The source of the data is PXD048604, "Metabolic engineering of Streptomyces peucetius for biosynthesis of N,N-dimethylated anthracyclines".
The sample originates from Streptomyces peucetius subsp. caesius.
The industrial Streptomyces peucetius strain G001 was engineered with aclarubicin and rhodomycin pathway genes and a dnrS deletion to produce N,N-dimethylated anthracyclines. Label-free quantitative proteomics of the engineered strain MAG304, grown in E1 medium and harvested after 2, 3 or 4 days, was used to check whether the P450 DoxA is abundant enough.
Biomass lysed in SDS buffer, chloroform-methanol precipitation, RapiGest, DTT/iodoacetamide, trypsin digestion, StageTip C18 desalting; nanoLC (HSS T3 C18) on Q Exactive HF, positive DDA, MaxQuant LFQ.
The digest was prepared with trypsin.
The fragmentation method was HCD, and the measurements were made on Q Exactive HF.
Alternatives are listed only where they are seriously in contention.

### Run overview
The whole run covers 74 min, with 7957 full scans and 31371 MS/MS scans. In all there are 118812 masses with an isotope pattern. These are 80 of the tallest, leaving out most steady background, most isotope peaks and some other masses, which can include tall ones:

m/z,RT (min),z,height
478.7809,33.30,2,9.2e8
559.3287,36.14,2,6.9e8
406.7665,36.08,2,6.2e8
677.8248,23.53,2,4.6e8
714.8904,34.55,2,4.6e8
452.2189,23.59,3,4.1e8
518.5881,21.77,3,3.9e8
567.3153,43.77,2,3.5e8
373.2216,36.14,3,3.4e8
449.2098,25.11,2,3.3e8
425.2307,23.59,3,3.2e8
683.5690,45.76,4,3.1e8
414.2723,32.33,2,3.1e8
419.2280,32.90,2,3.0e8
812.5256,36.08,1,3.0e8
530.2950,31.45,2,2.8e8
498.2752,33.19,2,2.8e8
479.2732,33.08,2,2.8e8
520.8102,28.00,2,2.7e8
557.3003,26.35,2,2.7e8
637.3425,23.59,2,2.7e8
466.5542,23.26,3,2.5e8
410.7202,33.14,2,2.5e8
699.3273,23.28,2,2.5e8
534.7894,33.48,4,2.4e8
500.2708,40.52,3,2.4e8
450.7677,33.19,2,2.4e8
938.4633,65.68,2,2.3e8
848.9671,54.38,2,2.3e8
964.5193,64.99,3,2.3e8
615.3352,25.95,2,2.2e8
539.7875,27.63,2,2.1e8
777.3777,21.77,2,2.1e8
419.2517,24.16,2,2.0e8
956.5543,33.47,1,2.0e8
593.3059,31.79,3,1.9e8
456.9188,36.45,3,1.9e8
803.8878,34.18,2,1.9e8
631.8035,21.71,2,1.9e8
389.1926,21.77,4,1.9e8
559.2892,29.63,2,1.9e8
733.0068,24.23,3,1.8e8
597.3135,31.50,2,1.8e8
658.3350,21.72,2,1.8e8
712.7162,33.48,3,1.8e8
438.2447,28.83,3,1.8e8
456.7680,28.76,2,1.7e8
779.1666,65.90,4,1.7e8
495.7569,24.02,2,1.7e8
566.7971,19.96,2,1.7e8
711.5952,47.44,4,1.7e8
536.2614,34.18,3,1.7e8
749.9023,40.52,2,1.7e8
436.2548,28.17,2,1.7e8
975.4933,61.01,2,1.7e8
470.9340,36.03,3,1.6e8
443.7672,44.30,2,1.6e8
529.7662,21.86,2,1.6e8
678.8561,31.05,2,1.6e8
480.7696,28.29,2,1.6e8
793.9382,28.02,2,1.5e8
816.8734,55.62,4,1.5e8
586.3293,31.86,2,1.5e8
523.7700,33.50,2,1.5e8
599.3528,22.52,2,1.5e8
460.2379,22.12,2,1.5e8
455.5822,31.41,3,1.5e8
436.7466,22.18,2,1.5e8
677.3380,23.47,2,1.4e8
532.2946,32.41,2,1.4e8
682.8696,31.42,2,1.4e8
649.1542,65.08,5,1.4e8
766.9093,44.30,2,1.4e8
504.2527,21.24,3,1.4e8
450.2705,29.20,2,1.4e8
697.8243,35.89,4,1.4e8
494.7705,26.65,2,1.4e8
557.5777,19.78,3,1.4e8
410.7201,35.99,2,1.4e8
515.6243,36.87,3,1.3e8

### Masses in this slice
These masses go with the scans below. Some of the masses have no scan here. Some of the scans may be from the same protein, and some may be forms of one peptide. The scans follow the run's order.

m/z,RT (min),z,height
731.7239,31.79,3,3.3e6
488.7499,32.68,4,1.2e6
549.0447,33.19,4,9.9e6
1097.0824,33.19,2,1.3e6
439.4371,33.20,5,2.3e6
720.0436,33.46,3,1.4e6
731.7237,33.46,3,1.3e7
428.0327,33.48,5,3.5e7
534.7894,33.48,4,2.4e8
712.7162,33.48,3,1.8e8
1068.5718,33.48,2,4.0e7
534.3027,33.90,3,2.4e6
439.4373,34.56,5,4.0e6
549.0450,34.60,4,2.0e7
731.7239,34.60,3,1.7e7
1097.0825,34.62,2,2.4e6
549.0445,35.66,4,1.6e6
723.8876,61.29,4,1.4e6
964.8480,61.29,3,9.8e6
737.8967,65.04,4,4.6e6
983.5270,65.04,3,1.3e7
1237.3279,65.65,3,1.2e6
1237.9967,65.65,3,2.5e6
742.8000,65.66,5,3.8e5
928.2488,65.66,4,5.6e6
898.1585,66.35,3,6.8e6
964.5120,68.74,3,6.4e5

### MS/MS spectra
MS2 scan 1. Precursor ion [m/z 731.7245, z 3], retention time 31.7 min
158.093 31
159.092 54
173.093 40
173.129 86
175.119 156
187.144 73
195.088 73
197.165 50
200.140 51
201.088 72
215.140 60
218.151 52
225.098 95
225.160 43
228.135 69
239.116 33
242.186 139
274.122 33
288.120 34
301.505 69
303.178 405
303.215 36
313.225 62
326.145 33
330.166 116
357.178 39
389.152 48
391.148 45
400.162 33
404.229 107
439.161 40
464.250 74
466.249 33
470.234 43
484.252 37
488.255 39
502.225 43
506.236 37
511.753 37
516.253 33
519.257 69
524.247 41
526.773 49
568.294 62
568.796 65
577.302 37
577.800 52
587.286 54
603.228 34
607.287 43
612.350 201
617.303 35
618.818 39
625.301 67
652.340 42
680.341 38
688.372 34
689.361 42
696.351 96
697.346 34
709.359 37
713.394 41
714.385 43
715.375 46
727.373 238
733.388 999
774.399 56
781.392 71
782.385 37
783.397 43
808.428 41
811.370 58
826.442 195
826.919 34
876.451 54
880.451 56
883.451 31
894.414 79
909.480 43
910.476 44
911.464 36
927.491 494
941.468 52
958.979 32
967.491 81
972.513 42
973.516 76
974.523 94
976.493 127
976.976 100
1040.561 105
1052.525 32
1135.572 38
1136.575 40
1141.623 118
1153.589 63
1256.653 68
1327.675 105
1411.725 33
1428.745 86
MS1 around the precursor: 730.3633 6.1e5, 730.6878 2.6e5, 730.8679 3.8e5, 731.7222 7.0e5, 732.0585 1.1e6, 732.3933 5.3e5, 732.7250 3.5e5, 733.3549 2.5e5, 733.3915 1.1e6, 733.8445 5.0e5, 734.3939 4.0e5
Sequences that fit:
1) LKAEVSHTADTITVDGH(cam)TIK, probability 70%
Protein: Type I glyceraldehyde-3-phosphate dehydrogenase (gap, A0ABY6I3E6), if the peptide is right
Peak annotations: 927.491 -> y8, 727.373 -> y6, 612.350 -> y5, 826.442 -> y7, 242.186 -> b2, 976.493 -> y18^2, 1141.623 -> y10, 330.166 -> int. DTI, 1327.675 -> y12, 1040.561 -> y9, 1428.745 -> y13, 967.491 -> b18^2, 464.250 -> y8^2, 1256.653 -> y11, 568.796 -> b11-H2O^2 iso1, 1153.589 -> b11, 313.225 -> b3, 568.294 -> b11-H2O^2, 774.399 -> y14-H2O^2, 876.451 -> y16^2, 577.800 -> b11^2 iso1, 526.773 -> b10^2, 910.476 -> y8-NH3, 783.397 -> y14^2, 909.480 -> y8-H2O, 225.160 -> b2-NH3, 808.428 -> y7-H2O, 1136.575 -> b11-NH3, 1135.572 -> b11-H2O, 577.302 -> b11^2, 709.359 -> y6-H2O, 288.120 -> int. TAD, 826.919 -> y15^2, 1411.725 -> y13-NH3, 326.145 -> int. SHT, 1052.525 -> b10, 958.979 -> b18-NH3^2

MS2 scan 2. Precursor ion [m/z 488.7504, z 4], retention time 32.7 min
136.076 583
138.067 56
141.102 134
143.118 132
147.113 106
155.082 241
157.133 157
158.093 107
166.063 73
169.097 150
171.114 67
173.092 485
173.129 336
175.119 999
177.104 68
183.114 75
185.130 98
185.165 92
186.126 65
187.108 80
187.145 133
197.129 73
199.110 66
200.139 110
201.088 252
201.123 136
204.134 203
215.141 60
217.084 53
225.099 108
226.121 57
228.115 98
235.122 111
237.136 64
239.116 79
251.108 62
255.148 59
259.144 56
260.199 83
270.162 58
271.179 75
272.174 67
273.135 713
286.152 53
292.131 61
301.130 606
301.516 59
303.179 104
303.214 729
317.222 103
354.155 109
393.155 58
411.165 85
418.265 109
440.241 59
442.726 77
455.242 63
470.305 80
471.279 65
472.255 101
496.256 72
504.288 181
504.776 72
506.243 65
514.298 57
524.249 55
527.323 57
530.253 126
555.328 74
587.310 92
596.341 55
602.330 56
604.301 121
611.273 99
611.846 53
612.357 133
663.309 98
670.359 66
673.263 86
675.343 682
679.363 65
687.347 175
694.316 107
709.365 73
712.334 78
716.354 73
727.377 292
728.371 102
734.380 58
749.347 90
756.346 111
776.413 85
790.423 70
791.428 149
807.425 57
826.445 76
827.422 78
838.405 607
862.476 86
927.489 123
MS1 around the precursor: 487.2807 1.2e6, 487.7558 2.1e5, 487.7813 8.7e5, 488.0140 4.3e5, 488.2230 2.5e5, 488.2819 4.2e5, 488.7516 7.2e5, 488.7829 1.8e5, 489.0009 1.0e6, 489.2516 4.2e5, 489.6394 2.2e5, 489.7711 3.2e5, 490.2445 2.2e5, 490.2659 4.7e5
Sequences that fit:
1) AEVSHTADTITVDGHTIK(cam), probability 35%
Protein: Type I glyceraldehyde-3-phosphate dehydrogenase (gap, A0ABY6I3E6), if the peptide is right
Peak annotations: 173.092 -> a2, 727.377 -> y6, 201.088 -> b2, 204.134 -> y1, 201.123 -> y3-NH3^2, 612.357 -> y5, 927.489 -> y8, 604.301 -> b12-H2O^2, 418.265 -> y3, 317.222 -> y2, 187.108 -> y1-NH3, 826.445 -> y7, 555.328 -> y4, 709.365 -> y6-H2O, 496.256 -> a5, 186.126 -> y1-H2O, 506.243 -> b5-H2O, 455.242 -> y8-H2O^2, 524.249 -> b5

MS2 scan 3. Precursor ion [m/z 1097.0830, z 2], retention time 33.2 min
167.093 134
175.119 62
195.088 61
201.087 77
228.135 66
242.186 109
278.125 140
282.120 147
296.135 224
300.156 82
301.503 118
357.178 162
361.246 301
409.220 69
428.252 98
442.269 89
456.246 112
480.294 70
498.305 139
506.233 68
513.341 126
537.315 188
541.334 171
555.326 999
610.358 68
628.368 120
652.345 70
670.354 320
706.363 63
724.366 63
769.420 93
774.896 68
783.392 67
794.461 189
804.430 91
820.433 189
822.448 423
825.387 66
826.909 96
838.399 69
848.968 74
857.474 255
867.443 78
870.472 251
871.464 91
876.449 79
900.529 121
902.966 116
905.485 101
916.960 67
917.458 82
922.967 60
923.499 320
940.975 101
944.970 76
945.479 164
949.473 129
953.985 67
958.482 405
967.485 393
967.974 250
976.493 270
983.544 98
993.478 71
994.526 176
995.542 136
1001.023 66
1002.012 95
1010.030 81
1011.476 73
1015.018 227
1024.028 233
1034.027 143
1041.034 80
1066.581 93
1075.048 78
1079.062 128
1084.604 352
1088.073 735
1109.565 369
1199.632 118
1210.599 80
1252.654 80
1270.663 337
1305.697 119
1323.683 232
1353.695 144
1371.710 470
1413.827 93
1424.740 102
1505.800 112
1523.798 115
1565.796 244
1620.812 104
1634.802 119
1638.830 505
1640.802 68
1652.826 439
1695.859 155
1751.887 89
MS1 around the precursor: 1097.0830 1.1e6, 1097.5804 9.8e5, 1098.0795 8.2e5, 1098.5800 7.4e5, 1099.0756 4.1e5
Sequences that fit:
1) LKAEVSH(cam)TADTITVDGHTIK, probability 90%
Protein: Type I glyceraldehyde-3-phosphate dehydrogenase (gap, A0ABY6I3E6)
Peak annotations: 555.326 -> y5, 1088.073 -> prec-H2O^2, 1638.830 -> b15, 1371.710 -> y13, 1652.826 -> y15, 822.448 -> b7, 958.482 -> b18-H2O^2, 967.485 -> b18^2, 1109.565 -> b10, 1084.604 -> y10, 1270.663 -> y12, 923.499 -> b8, 670.354 -> y6, 361.246 -> y3, 976.493 -> y18^2, 870.472 -> y8, 967.974 -> y18-NH3^2, 1565.796 -> y14, 1024.028 -> b19^2, 1323.683 -> b12, 1015.018 -> b19-H2O^2, 296.135 -> int. H(cam)T, 537.315 -> y5-H2O, 994.526 -> b9, 541.334 -> b5, 1695.859 -> b16, 282.120 -> int. SH(cam), 1353.695 -> y13-H2O, 278.125 -> int. H(cam)T-H2O, 498.305 -> y4, 167.093 -> int. GH-CO, 513.341 -> a5, 628.368 -> b6, 1634.802 -> y15-H2O, 1305.697 -> b12-H2O, 1199.632 -> y11, 1523.798 -> b14, 1505.800 -> b14-H2O, 242.186 -> b2, 1620.812 -> b15-H2O, 1424.740 -> b13, 905.485 -> b8-H2O, 940.975 -> y17^2, 428.252 -> int. KAEV, 983.544 -> y9, 826.909 -> y15^2, 769.420 -> y7, 1066.581 -> y10-H2O, 804.430 -> b7-H2O, 442.269 -> b4, 1751.887 -> y16, 300.156 -> int. AEV, 917.458 -> b17^2 iso1, 1252.654 -> y12-H2O, 1210.599 -> b11, 876.449 -> y16^2, 867.443 -> y16-H2O^2, 201.087 -> int. AE, 652.345 -> y6-H2O, 480.294 -> y4-H2O, 409.220 -> int. GHTI, 774.896 -> y14-NH3^2, 610.358 -> b6-H2O, 783.392 -> y14^2, 916.960 -> b17^2, 195.088 -> int. GH

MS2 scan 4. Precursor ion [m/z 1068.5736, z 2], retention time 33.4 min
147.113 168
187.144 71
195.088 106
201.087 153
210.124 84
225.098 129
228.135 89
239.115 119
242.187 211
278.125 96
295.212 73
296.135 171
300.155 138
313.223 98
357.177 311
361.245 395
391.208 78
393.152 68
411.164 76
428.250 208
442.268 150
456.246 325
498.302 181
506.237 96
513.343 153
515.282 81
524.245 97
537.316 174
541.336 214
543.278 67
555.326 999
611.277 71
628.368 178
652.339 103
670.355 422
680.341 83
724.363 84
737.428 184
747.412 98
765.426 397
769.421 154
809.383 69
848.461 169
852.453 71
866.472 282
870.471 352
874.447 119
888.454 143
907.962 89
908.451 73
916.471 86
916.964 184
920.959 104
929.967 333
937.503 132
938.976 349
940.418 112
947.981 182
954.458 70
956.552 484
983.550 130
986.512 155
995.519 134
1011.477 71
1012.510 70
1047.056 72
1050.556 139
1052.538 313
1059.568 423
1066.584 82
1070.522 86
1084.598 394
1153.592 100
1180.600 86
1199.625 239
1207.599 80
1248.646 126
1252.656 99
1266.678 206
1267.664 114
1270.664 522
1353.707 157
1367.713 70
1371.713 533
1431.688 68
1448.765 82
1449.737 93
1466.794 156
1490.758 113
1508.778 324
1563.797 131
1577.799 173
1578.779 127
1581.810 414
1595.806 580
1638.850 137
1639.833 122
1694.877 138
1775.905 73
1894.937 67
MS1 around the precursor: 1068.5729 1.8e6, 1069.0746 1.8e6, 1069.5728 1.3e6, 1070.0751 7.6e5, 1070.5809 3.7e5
Against scan 3, this peptide measures about 57.02 Da lighter. Shared peaks include scan 3's y6, y7, y8, y9, y10, y11, y12 and y13. Moved by the same mass: scan 3's b7 to 765.426, b8 to 866.472, b9 to 937.503, b10 to 1052.538, b11 to 1153.592.
Sequences that fit:
1) LKAEVSHTADTITVDGHTIK, probability 99%
Protein: Type I glyceraldehyde-3-phosphate dehydrogenase (gap, A0ABY6I3E6)
Peak annotations: 555.326 -> y5, 1595.806 -> y15, 1371.713 -> y13, 1270.664 -> y12, 1059.568 -> prec-H2O^2, 670.355 -> y6, 1581.810 -> b15, 765.426 -> b7, 361.245 -> y3, 1084.598 -> y10, 870.471 -> y8, 938.976 -> b18^2, 929.967 -> b18-H2O^2, 1508.778 -> y14, 1052.538 -> b10, 866.472 -> b8, 1199.625 -> y11, 541.336 -> b5, 242.187 -> b2, 428.250 -> int. KAEV, 1266.678 -> b12, 737.428 -> a7, 947.981 -> y18^2, 498.302 -> y4, 628.368 -> b6, 537.316 -> y5-H2O, 1577.799 -> y15-H2O, 296.135 -> int. GHT, 848.461 -> b8-H2O, 147.113 -> y1, 1353.707 -> y13-H2O, 1466.794 -> b14, 986.512 -> b19-H2O^2, 769.421 -> y7, 513.343 -> a5, 201.087 -> int. AE, 442.268 -> b4, 888.454 -> b17^2, 1694.877 -> y16, 300.155 -> int. AEV, 1638.850 -> b16, 995.519 -> b19^2, 937.503 -> b9, 1563.797 -> b15-H2O, 983.550 -> y9, 225.098 -> int. SH, 1578.779 -> y15-NH3, 1248.646 -> b12-H2O, 239.115 -> int. HT, 1490.758 -> y14-H2O, 195.088 -> int. GH, 652.339 -> y6-H2O, 1153.592 -> b11, 1252.656 -> y12-H2O, 747.412 -> b7-H2O, 313.223 -> b3, 278.125 -> int. GHT-H2O, 1448.765 -> b14-H2O, 1066.584 -> y10-H2O, 411.164 -> int. DGHT, 1775.905 -> b17, 295.212 -> b3-H2O, 852.453 -> y8-H2O, 1367.713 -> b13, 1894.937 -> y18

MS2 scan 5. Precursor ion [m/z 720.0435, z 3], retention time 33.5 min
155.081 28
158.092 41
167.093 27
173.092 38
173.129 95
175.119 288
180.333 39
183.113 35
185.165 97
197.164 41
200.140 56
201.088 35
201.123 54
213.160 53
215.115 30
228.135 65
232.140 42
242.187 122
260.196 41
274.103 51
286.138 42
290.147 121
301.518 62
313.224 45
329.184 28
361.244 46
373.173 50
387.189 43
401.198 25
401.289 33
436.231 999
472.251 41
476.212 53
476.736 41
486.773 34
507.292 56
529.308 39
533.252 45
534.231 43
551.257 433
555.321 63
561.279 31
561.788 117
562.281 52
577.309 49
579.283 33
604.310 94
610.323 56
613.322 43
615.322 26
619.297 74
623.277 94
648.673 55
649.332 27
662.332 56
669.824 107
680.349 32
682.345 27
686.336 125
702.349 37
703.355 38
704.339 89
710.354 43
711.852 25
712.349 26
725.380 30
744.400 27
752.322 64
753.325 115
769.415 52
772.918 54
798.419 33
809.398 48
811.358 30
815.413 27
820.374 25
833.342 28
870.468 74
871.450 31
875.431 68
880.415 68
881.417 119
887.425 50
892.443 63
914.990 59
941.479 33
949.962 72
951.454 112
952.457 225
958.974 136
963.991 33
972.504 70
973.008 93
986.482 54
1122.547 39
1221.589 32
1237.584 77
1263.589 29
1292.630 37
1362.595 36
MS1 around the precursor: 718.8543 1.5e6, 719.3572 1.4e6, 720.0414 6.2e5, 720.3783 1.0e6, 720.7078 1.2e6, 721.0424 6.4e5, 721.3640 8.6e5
Sequences that fit:
1) LKAEVSHTADTITVDGHTIK with a sodium ion in place of a proton (+21.982 Da); the site is not settled, probability 40%
Protein: Type I glyceraldehyde-3-phosphate dehydrogenase (gap, A0ABY6I3E6), if the peptide is right
Peak annotations: 958.974 -> y18^2, 686.336 -> b13-H2O^2, 242.187 -> b2, 870.468 -> y8, 949.962 -> b18^2, 555.321 -> y5, 769.415 -> y7, 809.398 -> y15^2, 361.244 -> y3, 313.224 -> b3, 260.196 -> y2, 1292.630 -> y12, 579.283 -> b11-H2O^2, 1221.589 -> y11, 682.345 -> y19^3

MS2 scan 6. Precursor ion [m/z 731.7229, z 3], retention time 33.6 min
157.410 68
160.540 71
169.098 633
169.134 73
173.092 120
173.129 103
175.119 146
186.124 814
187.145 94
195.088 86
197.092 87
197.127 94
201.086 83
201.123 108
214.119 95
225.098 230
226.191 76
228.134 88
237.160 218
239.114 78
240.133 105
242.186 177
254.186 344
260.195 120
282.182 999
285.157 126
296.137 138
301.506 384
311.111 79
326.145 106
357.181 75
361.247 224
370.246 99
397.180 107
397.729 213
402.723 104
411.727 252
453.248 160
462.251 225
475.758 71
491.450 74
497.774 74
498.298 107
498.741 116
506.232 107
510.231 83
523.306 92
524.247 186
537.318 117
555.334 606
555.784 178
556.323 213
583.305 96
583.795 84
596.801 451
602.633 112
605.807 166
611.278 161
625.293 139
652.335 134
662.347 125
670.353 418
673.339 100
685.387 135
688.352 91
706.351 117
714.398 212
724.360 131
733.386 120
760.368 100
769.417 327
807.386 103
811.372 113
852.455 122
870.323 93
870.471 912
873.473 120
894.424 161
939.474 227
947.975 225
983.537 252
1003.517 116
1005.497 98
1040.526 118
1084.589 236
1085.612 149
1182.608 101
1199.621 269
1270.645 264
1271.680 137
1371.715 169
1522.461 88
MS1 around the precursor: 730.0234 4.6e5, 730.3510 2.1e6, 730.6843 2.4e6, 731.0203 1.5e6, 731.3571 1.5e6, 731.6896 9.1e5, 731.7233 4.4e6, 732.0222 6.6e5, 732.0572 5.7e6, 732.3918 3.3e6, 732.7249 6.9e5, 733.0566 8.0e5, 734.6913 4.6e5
Same neutral mass as scan 3, at another charge and at about the same time. A modification may sit on another residue here, which would move the fragments between the two sites. Recurring here: that scan's y6, y7, y8, y9, y10, y11, y12 and y13.
Sequences that fit:
1) (cam)-LKAEVSHTADTITVDGHTIK, probability 50%
2) LK(cam)AEVSHTADTITVDGHTIK, probability 20%
Protein: Type I glyceraldehyde-3-phosphate dehydrogenase (gap, A0ABY6I3E6), if the peptide is right
Peak annotations for the first candidate: 282.182 -> b2-NH3, 870.471 -> y8, 555.334 -> y5, 596.801 -> b11-H2O^2, 670.353 -> y6, 769.417 -> y7, 1199.621 -> y11, 1270.645 -> y12, 983.537 -> y9, 411.727 -> b7^2, 1084.589 -> y10, 225.098 -> int. SH, 939.474 -> y18-NH3^2, 947.975 -> y18^2, 462.251 -> b8^2, 361.247 -> y3, 242.186 -> y2-H2O, 1371.715 -> y13, 605.807 -> b11^2, 453.248 -> b8-H2O^2, 296.137 -> int. GHT, 685.387 -> b6, 652.335 -> y6-H2O, 662.347 -> b12^2, 852.455 -> y8-H2O, 173.092 -> int. TA, 260.195 -> y2, 537.318 -> y5-H2O, 1003.517 -> y19-NH3^2, 201.123 -> int. TV, 397.180 -> int. SHTA, 498.298 -> y4, 326.145 -> int. SHT, 402.723 -> b7-H2O^2, 173.129 -> int. TV-CO, 1182.608 -> y11-NH3, 370.246 -> b3, 195.088 -> int. GH, 201.086 -> int. AE, 239.114 -> int. HT, 497.774 -> b9^2

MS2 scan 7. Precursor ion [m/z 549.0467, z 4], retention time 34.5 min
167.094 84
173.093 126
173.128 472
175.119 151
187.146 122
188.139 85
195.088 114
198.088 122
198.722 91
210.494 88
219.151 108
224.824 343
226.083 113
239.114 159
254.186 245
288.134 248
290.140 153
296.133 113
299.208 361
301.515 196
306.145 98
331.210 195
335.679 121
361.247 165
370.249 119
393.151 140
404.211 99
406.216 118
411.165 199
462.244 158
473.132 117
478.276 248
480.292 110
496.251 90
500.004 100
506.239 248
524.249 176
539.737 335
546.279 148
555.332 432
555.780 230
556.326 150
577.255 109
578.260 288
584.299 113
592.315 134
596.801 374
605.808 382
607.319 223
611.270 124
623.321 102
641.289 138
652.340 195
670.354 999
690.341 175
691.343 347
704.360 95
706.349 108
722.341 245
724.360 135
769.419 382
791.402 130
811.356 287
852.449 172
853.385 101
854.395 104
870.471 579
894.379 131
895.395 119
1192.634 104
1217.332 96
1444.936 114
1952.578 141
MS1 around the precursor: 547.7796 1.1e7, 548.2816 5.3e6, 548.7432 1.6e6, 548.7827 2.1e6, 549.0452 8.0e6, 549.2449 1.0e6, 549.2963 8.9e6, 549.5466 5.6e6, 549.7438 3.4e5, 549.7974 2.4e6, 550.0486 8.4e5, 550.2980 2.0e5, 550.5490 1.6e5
Sequences that fit:
1) (cam)-LKAEVSHTADTITVDGHTIK, probability 20%
2) LK(cam)AEVSHTADTITVDGHTIK, probability 20%
Protein: Type I glyceraldehyde-3-phosphate dehydrogenase (gap, A0ABY6I3E6), if the peptide is right
Peak annotations for the first candidate: 670.354 -> y6, 870.471 -> y8, 555.332 -> y5, 769.419 -> y7, 605.808 -> b11^2, 596.801 -> b11-H2O^2, 299.208 -> b2, 411.165 -> int. DGHT, 652.340 -> y6-H2O, 852.449 -> y8-H2O, 361.247 -> y3, 462.244 -> b8^2, 546.279 -> b10-H2O^2, 335.679 -> y6^2, 370.249 -> b3, 296.133 -> int. GHT, 480.292 -> y4-H2O, 404.211 -> b11^3, 704.360 -> b13-NH3^2

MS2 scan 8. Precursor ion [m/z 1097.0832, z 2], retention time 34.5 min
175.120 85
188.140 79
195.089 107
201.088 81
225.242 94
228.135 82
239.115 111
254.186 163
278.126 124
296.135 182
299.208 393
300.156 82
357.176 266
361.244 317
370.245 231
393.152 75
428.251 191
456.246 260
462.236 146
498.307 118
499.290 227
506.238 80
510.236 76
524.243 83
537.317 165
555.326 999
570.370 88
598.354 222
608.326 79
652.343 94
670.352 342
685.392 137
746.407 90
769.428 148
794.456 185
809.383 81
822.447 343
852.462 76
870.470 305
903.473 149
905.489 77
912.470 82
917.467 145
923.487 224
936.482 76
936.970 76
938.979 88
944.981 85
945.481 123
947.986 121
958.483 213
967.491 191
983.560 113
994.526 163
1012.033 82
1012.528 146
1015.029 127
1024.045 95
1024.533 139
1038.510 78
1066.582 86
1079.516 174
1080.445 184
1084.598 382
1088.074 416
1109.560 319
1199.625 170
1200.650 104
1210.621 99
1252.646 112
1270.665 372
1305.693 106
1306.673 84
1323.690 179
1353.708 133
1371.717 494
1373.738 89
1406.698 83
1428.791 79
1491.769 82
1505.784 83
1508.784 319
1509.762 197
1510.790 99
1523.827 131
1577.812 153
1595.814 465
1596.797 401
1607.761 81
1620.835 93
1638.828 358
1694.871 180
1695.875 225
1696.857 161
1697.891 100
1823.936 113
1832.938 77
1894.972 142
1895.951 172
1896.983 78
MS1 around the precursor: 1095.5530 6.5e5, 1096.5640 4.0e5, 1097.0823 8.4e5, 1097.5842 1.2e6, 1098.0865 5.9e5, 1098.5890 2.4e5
Same precursor as scan 3. A modification may sit on another residue here, which would move the fragments between the two sites. Recurring here: scan 3's y6, y7, y8, y9, y10, y11, y12 and y13.
Sequences that fit:
1) (cam)-LKAEVSHTADTITVDGHTIK, probability 90%
Protein: Type I glyceraldehyde-3-phosphate dehydrogenase (gap, A0ABY6I3E6)
Peak annotations: 555.326 -> y5, 1371.717 -> y13, 1595.814 -> y15, 1088.074 -> prec-H2O^2, 299.208 -> b2, 1084.598 -> y10, 1270.665 -> y12, 1638.828 -> b15, 822.447 -> b7, 670.352 -> y6, 1508.784 -> y14, 1109.560 -> b10, 361.244 -> y3, 870.470 -> y8, 370.245 -> b3, 499.290 -> b4, 1695.875 -> b16, 923.487 -> b8, 598.354 -> b5, 958.483 -> b18-H2O^2, 967.491 -> b18^2, 428.251 -> int. KAEV, 794.456 -> a7, 296.135 -> int. GHT, 1694.871 -> y16, 1323.690 -> b12, 1199.625 -> y11, 537.317 -> y5-H2O, 994.526 -> b9, 1577.812 -> y15-H2O, 769.428 -> y7, 1012.528 -> y19^2 iso1, 1894.972 -> y18, 685.392 -> b6, 1353.708 -> y13-H2O, 1523.827 -> b14, 1015.029 -> b19-H2O^2, 278.126 -> int. GHT-H2O, 947.986 -> y18^2, 498.307 -> y4, 1823.936 -> y17, 983.560 -> y9, 1252.646 -> y12-H2O, 239.115 -> int. HT, 195.089 -> int. GH, 1305.693 -> b12-H2O, 1210.621 -> b11, 1024.045 -> b19^2, 652.343 -> y6-H2O, 1620.835 -> b15-H2O, 938.979 -> y18-H2O^2, 1066.582 -> y10-H2O, 1306.673 -> b12-NH3, 1505.784 -> b14-H2O, 300.156 -> int. AEV, 1491.769 -> y14-NH3, 1012.033 -> y19^2, 912.470 -> y17^2, 201.088 -> int. AE, 1832.938 -> b17, 905.489 -> b8-H2O, 852.462 -> y8-H2O

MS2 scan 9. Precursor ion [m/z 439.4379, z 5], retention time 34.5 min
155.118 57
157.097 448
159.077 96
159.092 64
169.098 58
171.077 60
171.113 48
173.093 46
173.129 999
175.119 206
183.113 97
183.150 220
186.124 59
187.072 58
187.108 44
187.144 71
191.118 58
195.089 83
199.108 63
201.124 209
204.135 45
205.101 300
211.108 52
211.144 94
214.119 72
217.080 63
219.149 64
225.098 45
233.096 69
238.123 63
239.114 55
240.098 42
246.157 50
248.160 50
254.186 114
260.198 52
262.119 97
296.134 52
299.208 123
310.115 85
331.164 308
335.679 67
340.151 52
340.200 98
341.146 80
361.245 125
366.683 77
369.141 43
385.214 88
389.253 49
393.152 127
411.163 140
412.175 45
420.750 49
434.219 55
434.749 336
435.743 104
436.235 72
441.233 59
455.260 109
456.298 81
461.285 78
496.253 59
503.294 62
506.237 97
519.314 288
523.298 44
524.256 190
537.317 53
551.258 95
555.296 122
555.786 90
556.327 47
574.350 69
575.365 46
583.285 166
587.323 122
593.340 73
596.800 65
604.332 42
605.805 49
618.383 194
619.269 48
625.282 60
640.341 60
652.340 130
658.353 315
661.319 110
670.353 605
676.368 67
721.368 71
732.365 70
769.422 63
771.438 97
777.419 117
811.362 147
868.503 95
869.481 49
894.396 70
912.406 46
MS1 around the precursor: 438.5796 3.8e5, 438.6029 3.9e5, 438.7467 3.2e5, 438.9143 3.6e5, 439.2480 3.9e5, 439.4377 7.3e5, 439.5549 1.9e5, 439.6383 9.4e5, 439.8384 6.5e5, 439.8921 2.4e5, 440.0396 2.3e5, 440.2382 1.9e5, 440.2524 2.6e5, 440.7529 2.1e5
Sequences that fit:
1) (cam)-LKAEVSHTADTITVDGHTIK, probability 25%
2) LK(cam)AEVSHTADTITVDGHTIK, probability 15%
Protein: Type I glyceraldehyde-3-phosphate dehydrogenase (gap, A0ABY6I3E6), if the peptide is right
Peak annotations for the first candidate: 670.353 -> y6, 652.340 -> y6-H2O, 361.245 -> y3, 299.208 -> b2, 385.214 -> y7^2, 335.679 -> y6^2, 596.800 -> b11-H2O^2, 769.422 -> y7, 537.317 -> y5-H2O, 260.198 -> y2, 605.805 -> b11^2, 171.113 -> b1

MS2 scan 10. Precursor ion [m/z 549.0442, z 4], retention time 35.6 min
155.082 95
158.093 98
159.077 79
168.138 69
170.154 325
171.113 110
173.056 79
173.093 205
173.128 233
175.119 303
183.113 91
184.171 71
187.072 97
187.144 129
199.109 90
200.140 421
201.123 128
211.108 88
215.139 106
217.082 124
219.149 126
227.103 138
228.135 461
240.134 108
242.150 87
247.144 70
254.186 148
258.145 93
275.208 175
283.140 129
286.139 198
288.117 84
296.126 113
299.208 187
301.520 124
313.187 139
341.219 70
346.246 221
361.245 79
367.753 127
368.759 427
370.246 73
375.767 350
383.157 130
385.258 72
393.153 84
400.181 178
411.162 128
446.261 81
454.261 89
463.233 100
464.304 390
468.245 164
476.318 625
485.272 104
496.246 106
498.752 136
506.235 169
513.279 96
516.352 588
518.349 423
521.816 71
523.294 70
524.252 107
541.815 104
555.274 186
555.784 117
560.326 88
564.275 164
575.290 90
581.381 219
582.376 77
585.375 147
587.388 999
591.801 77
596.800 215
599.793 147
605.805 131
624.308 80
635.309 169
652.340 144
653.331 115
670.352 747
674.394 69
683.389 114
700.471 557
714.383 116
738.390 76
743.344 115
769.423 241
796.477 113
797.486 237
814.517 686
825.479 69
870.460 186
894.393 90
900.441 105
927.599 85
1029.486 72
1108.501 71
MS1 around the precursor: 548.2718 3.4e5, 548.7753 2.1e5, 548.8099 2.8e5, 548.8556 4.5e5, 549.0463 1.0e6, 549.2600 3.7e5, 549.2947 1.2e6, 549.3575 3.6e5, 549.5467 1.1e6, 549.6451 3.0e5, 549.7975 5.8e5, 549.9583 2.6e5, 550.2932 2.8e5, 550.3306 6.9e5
Sequences that fit:
1) (cam)-LKAEVSHTADTITVDGHTIK, probability 20%
2) LK(cam)AEVSHTADTITVDGHTIK, probability 15%
Protein: Type I glyceraldehyde-3-phosphate dehydrogenase (gap, A0ABY6I3E6), if the peptide is right
Peak annotations for the first candidate: 670.352 -> y6, 769.423 -> y7, 596.800 -> b11-H2O^2, 299.208 -> b2, 870.460 -> y8, 652.340 -> y6-H2O, 605.805 -> b11^2, 653.331 -> y6-NH3, 171.113 -> b1, 361.245 -> y3, 591.801 -> y11-NH3^2, 370.246 -> b3

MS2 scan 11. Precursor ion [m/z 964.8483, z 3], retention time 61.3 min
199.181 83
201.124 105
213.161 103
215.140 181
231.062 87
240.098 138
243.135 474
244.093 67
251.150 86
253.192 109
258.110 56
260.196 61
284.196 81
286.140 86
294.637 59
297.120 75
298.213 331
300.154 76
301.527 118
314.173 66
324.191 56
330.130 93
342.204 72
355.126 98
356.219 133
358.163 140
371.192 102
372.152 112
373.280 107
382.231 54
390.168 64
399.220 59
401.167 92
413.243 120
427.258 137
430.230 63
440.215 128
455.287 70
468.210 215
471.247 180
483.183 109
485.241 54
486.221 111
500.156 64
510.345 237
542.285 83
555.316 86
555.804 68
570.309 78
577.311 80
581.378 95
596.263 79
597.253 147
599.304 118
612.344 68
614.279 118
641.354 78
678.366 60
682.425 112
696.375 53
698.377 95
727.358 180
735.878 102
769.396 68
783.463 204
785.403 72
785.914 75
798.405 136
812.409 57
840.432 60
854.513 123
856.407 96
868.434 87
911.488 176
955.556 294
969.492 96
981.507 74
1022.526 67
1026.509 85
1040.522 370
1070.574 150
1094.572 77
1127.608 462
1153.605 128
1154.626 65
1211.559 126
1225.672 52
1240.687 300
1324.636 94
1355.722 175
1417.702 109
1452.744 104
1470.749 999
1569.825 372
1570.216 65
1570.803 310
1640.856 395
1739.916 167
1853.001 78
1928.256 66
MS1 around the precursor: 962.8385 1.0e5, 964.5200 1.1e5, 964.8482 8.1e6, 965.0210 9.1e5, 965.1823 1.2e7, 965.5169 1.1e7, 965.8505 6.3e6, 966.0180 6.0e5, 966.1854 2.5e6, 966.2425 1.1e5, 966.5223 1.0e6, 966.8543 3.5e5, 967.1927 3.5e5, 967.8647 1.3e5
Sequences that fit:
1) ALLEQGADIEIVAVN(deam)DLGDTATTAHLLK, probability 99%
Protein: Type I glyceraldehyde-3-phosphate dehydrogenase (gap, A0ABY6I3E6)
Peak annotations: 1470.749 -> y14, 243.135 -> int. LE, 1127.608 -> y11, 1640.856 -> y16, 1569.825 -> y15, 1040.522 -> b10, 298.213 -> b3, 1240.687 -> y12, 955.556 -> y9, 510.345 -> y4, 783.463 -> y7, 215.140 -> int. LE-CO, 727.358 -> y14-NH3^2, 471.247 -> int. DIEI, 911.488 -> b9, 1355.722 -> y13, 1739.916 -> y17, 1070.574 -> y10, 358.163 -> int. DIE, 240.098 -> int. EQ-H2O, 427.258 -> b4, 798.405 -> b8, 356.219 -> int. LLE, 1153.605 -> b11, 854.513 -> y8, 413.243 -> int. EIVA, 682.425 -> y6, 372.152 -> int. QGAD, 373.280 -> y3, 1452.744 -> y14-H2O, 213.161 -> int. IV, 371.192 -> int. LEQ, 735.878 -> y14^2, 581.378 -> y5, 330.130 -> int. VN(deam)D, 401.167 -> int. AVN(deam)D, 231.062 -> int. N(deam)D, 286.140 -> int. AVN(deam), 555.316 -> b5, 251.150 -> int. HL, 284.196 -> int. IVA, 1853.001 -> y18, 300.154 -> int. ADI, 342.204 -> int. EIV, 785.403 -> y15^2, 455.287 -> int. IEIV, 555.804 -> y11-NH3^2, 612.344 -> b6, 244.093 -> int. GAD, 1022.526 -> b10-H2O, 260.196 -> y2, 678.366 -> y13^2, 812.409 -> y16-NH3^2, 324.191 -> int. EIV-H2O, 258.110 -> int. EQ

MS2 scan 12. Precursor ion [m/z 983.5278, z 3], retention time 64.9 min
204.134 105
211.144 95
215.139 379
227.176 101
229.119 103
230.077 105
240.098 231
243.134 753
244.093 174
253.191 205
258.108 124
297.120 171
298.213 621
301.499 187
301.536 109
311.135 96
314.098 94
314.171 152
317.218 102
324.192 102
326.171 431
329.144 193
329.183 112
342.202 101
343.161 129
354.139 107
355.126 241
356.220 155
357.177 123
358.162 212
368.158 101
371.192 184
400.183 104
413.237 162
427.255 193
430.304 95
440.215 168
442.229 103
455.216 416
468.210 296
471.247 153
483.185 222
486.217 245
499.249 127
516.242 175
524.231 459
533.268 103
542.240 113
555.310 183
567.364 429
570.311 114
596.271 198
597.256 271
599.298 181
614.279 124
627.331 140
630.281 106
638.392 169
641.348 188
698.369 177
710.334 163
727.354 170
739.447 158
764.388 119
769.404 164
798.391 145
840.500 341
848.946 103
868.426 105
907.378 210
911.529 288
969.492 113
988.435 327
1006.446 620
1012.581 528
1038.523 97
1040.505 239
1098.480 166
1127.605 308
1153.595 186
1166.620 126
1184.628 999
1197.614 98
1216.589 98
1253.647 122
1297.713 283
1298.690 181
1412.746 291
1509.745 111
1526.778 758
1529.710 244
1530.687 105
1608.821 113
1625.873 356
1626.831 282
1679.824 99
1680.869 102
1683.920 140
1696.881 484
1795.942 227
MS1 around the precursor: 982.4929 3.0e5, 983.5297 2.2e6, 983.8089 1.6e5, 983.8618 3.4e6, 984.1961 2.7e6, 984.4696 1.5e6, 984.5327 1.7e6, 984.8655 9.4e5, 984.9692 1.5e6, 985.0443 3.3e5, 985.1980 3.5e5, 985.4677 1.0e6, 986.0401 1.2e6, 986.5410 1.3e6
Sequences that fit: unidentified

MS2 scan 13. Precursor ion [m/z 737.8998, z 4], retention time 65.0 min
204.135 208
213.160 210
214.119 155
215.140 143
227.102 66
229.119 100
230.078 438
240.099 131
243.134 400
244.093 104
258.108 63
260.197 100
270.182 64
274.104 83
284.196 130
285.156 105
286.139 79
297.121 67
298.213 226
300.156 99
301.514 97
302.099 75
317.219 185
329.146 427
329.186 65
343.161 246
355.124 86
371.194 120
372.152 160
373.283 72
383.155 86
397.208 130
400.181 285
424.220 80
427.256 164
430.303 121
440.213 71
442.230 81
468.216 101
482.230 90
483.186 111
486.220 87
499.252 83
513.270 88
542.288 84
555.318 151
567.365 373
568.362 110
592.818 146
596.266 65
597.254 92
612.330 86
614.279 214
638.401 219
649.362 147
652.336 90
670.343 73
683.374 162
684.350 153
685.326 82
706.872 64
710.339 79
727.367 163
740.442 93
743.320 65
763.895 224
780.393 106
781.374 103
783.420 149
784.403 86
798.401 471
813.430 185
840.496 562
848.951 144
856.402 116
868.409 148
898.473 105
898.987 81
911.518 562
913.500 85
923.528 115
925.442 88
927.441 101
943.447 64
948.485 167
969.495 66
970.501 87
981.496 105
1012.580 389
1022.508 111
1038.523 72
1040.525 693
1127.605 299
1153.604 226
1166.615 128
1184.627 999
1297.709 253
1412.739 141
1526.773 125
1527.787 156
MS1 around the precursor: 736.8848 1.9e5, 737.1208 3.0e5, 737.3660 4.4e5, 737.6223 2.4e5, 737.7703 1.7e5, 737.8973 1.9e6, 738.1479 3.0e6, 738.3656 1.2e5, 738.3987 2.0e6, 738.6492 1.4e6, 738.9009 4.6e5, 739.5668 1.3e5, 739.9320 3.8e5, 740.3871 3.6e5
Sequences that fit:
1) ALLEQGADIEIVAVNDLGDTATTAHLLK(cam), probability 40%
2) ALLEQGADIEIVAVNDLGDTATTAH(cam)LLK, probability 30%
Protein: Type I glyceraldehyde-3-phosphate dehydrogenase (gap, A0ABY6I3E6), if the peptide is right
Peak annotations for the first candidate: 1184.627 -> y11, 1040.525 -> b10, 840.496 -> y7, 798.401 -> b8, 230.078 -> int. ND, 329.146 -> int. VND, 243.134 -> int. LE, 1012.580 -> y9, 567.365 -> y4, 1127.605 -> y10, 400.181 -> int. AVND, 1297.709 -> y12, 343.161 -> int. NDL, 298.213 -> b3, 1153.604 -> b11, 763.895 -> y14^2, 638.401 -> y5, 213.160 -> int. IV, 204.135 -> y1, 813.430 -> y15^2, 317.219 -> y2, 427.256 -> b4, 683.374 -> b7, 372.152 -> int. QGAD, 1527.787 -> y14 iso1, 214.119 -> int. VN, 555.318 -> b5, 649.362 -> y12^2, 592.818 -> y11^2, 848.951 -> y16^2, 215.140 -> int. LE-CO, 1412.739 -> y13, 240.099 -> int. EQ-H2O, 284.196 -> int. IVA, 1166.615 -> y11-H2O, 1526.773 -> y14, 430.303 -> y3, 371.194 -> int. LEQ, 1022.508 -> b10-H2O, 780.393 -> b8-H2O, 285.156 -> int. AVN, 898.473 -> y17^2, 244.093 -> int. GAD, 781.374 -> b8-NH3, 229.119 -> int. DI, 300.156 -> int. ADI, 612.330 -> b6, 274.104 -> int. GDT, 442.230 -> int. VNDL, 286.139 -> int. DLG, 270.182 -> int. VAV, 706.872 -> y13^2, 258.108 -> int. EQ

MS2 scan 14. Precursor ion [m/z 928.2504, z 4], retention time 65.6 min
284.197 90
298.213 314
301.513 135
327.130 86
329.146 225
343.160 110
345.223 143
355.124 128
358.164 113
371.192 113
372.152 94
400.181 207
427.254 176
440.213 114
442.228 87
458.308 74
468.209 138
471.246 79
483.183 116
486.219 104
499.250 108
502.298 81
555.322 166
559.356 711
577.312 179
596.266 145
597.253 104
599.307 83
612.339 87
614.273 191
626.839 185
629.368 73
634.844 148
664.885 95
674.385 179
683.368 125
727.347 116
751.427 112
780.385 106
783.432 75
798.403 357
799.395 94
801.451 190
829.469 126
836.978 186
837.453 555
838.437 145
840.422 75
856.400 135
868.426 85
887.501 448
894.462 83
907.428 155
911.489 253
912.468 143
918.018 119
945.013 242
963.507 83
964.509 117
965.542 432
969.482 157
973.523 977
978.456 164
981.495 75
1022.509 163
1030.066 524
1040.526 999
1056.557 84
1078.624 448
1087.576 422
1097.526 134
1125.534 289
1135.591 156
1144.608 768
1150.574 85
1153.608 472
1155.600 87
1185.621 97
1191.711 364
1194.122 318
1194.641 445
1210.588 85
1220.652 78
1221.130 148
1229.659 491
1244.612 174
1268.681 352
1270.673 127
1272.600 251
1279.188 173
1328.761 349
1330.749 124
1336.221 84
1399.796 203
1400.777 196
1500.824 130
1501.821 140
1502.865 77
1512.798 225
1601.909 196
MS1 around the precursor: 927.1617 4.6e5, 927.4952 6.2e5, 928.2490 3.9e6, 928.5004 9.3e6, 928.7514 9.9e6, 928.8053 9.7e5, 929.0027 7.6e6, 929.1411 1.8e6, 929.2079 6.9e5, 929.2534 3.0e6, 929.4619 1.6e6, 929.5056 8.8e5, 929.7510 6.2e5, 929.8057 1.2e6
Against scan 11, this peptide measures about 817.45 Da heavier. Shared peaks include that scan's b3, b4, b5, b6, b8, b9, b10 and b11. Shifted by that mass, divided by the ion's charge: scan 11's y14^2 to 1144.608 (y21^2 here), y15^2 to 1194.122 (y22^2 here).
Sequences that fit:
1) ALLEQGADIEIVAVNDLGDTATTAHLLKYDTILGR, probability 99%
Protein: Type I glyceraldehyde-3-phosphate dehydrogenase (gap, A0ABY6I3E6)
Peak annotations: 1040.526 -> b10, 973.523 -> y18^2, 1144.608 -> y21^2, 559.356 -> y5, 837.453 -> y7, 1030.066 -> y19^2, 1229.659 -> y23^2, 1153.608 -> b11, 887.501 -> y16^2, 1078.624 -> y9, 965.542 -> y8, 1087.576 -> y20^2, 1191.711 -> y10, 798.403 -> b8, 1328.761 -> y11, 1194.122 -> y22^2, 298.213 -> b3, 911.489 -> b9, 945.013 -> y17^2, 329.146 -> int. VND, 400.181 -> int. AVND, 1399.796 -> y12, 1601.909 -> y14, 801.451 -> y14^2, 836.978 -> y15^2, 674.385 -> y6, 427.254 -> b4, 1279.188 -> y24^2, 555.322 -> b5, 1022.509 -> b10-H2O, 1135.591 -> b11-H2O, 1221.130 -> y23-NH3^2, 345.223 -> y3, 1501.821 -> y13 iso1, 1500.824 -> y13, 1270.673 -> y24-NH3^2, 683.368 -> b7, 964.509 -> y18-H2O^2, 371.192 -> int. LEQ, 358.164 -> int. DIE, 343.160 -> int. NDL, 780.385 -> b8-H2O, 1185.621 -> y22-NH3^2, 664.885 -> y11^2, 372.152 -> int. QGAD, 284.197 -> int. IVA, 612.339 -> b6, 442.228 -> int. VNDL, 894.462 -> b9-NH3, 471.246 -> int. DIEI, 1220.652 -> y23-H2O^2, 458.308 -> y4

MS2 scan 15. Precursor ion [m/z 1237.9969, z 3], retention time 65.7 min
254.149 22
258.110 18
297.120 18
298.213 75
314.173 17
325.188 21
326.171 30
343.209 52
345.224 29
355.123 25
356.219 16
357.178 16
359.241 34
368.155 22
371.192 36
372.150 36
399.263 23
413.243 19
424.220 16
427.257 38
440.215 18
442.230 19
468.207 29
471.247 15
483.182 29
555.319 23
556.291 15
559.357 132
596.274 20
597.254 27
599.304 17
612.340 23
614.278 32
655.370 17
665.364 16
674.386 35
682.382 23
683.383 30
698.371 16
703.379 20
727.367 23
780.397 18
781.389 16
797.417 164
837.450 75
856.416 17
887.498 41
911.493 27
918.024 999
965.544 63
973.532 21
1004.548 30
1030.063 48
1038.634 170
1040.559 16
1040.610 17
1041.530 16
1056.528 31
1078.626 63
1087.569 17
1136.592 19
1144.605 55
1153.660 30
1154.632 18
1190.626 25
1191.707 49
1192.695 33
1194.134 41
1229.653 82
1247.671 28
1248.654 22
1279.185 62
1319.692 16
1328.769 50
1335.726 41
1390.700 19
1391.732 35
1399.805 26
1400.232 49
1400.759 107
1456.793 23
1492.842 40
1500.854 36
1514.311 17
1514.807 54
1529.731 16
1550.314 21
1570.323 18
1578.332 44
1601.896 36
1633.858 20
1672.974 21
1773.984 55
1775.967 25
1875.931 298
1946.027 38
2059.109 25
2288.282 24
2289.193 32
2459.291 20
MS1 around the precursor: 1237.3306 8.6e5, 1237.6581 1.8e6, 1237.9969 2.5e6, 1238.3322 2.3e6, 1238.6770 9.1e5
Sequences that fit:
1) ALLEQGADIEIVAVNDLGDTATTAHLLKYDTILGR isolated at M+2, probability 99%
Protein: Type I glyceraldehyde-3-phosphate dehydrogenase (gap, A0ABY6I3E6)
Peak annotations: 559.357 -> y5, 1229.653 -> y23^2, 298.213 -> b3, 837.450 -> y7, 1078.626 -> y9, 965.544 -> y8, 1279.185 -> y24^2, 1773.984 -> y16, 1144.605 -> y21^2, 1514.807 -> y28^2 iso1, 1328.769 -> y11, 1191.707 -> y10, 1400.232 -> y26^2, 1030.063 -> y19^2, 1578.332 -> y30^2, 1335.726 -> y25^2, 1194.134 -> y22^2, 887.498 -> y16^2, 427.257 -> b4, 1946.027 -> y18, 371.192 -> int. LEQ, 1601.896 -> y14, 1500.854 -> y13, 372.150 -> int. QGAD, 674.386 -> y6, 1391.732 -> y26-NH3^2, 683.383 -> b7, 345.224 -> y3, 911.493 -> b9, 1399.805 -> y12, 2059.109 -> y19, 555.319 -> b5, 612.340 -> b6, 399.263 -> a4, 1456.793 -> y27^2, 973.532 -> y18^2, 1633.858 -> b16-H2O, 442.230 -> int. VNDL, 1136.592 -> b11-NH3, 413.243 -> int. EIVA, 780.397 -> b8-H2O, 1514.311 -> y28^2, 1087.569 -> y20^2, 665.364 -> b7-H2O, 357.178 -> int. GADI, 356.219 -> int. LLE, 471.247 -> int. DIEI

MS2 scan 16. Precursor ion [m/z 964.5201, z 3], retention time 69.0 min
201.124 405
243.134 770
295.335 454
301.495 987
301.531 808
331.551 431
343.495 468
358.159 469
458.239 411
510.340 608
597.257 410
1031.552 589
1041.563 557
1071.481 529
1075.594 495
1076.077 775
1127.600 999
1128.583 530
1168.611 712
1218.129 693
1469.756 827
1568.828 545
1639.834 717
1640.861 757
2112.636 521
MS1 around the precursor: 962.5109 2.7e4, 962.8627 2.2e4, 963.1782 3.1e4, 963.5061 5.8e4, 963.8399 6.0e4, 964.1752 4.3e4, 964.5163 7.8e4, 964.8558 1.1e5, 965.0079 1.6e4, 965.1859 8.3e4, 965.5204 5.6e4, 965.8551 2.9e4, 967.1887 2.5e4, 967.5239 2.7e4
Compared with scan 11, the neutral mass is about 0.98 Da lighter. Shared peaks include scan 11's y4 and y11. Shifted by that mass: scan 11's y14 to 1469.756, y15 to 1568.828.
Sequences that fit:
1) ALLEQGADIEIVAVNDLGDTATTAHLLK, probability 60%
Protein: Type I glyceraldehyde-3-phosphate dehydrogenase (gap, A0ABY6I3E6), if the peptide is right
Peak annotations: 1127.600 -> y11, 1469.756 -> y14, 510.340 -> y4, 1568.828 -> y15, 358.159 -> int. DIE

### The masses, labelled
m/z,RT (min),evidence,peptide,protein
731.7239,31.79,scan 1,LKAEVSHTADTITVDGH(cam)TIK (uncertain),"gap, if the peptide is right"
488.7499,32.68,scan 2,AEVSHTADTITVDGHTIK(cam) (only a guess),"gap, if the peptide is right"
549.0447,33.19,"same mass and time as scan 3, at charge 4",LKAEVSH(cam)TADTITVDGHTIK,gap
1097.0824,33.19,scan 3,LKAEVSH(cam)TADTITVDGHTIK,gap
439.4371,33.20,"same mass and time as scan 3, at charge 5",LKAEVSH(cam)TADTITVDGHTIK,gap
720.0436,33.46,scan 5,LKAEVSHTADTITVDGHTIK + a sodium ion in place of a proton (+21.982 Da) (site open) (only a guess),"gap, if the peptide is right"
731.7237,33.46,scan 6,(cam)-LKAEVSHTADTITVDGHTIK (uncertain),"gap, if the peptide is right"
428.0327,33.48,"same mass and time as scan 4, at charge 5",LKAEVSHTADTITVDGHTIK,gap
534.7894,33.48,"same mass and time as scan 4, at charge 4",LKAEVSHTADTITVDGHTIK,gap
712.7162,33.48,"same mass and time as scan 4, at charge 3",LKAEVSHTADTITVDGHTIK,gap
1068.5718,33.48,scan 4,LKAEVSHTADTITVDGHTIK,gap
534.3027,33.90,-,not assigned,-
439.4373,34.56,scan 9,(cam)-LKAEVSHTADTITVDGHTIK (only a guess),"gap, if the peptide is right"
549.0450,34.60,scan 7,(cam)-LKAEVSHTADTITVDGHTIK (only a guess),"gap, if the peptide is right"
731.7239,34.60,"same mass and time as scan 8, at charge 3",(cam)-LKAEVSHTADTITVDGHTIK,gap
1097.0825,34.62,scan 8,(cam)-LKAEVSHTADTITVDGHTIK,gap
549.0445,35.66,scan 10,(cam)-LKAEVSHTADTITVDGHTIK (only a guess),"gap, if the peptide is right"
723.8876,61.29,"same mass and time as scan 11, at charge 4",ALLEQGADIEIVAVN(deam)DLGDTATTAHLLK,gap
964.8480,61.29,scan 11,ALLEQGADIEIVAVN(deam)DLGDTATTAHLLK,gap
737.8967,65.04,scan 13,ALLEQGADIEIVAVNDLGDTATTAHLLK(cam) (only a guess),"gap, if the peptide is right"
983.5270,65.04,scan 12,not assigned,-
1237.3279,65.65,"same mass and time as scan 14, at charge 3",ALLEQGADIEIVAVNDLGDTATTAHLLKYDTILGR,gap
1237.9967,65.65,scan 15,ALLEQGADIEIVAVNDLGDTATTAHLLKYDTILGR isolated at M+2,gap
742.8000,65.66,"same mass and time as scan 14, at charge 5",ALLEQGADIEIVAVNDLGDTATTAHLLKYDTILGR,gap
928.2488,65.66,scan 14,ALLEQGADIEIVAVNDLGDTATTAHLLKYDTILGR,gap
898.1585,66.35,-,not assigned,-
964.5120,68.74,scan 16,ALLEQGADIEIVAVNDLGDTATTAHLLK (uncertain),"gap, if the peptide is right"

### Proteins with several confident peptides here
- Scans 3, 4, 8, 11, 14 and 15: 3 peptides of Type I glyceraldehyde-3-phosphate dehydrogenase (gap, A0ABY6I3E6). These scans cover residues 20-74 of its 336 residues. Scans 1, 2, 5, 6, 7, 9, 10, 13 and 16 may belong here too.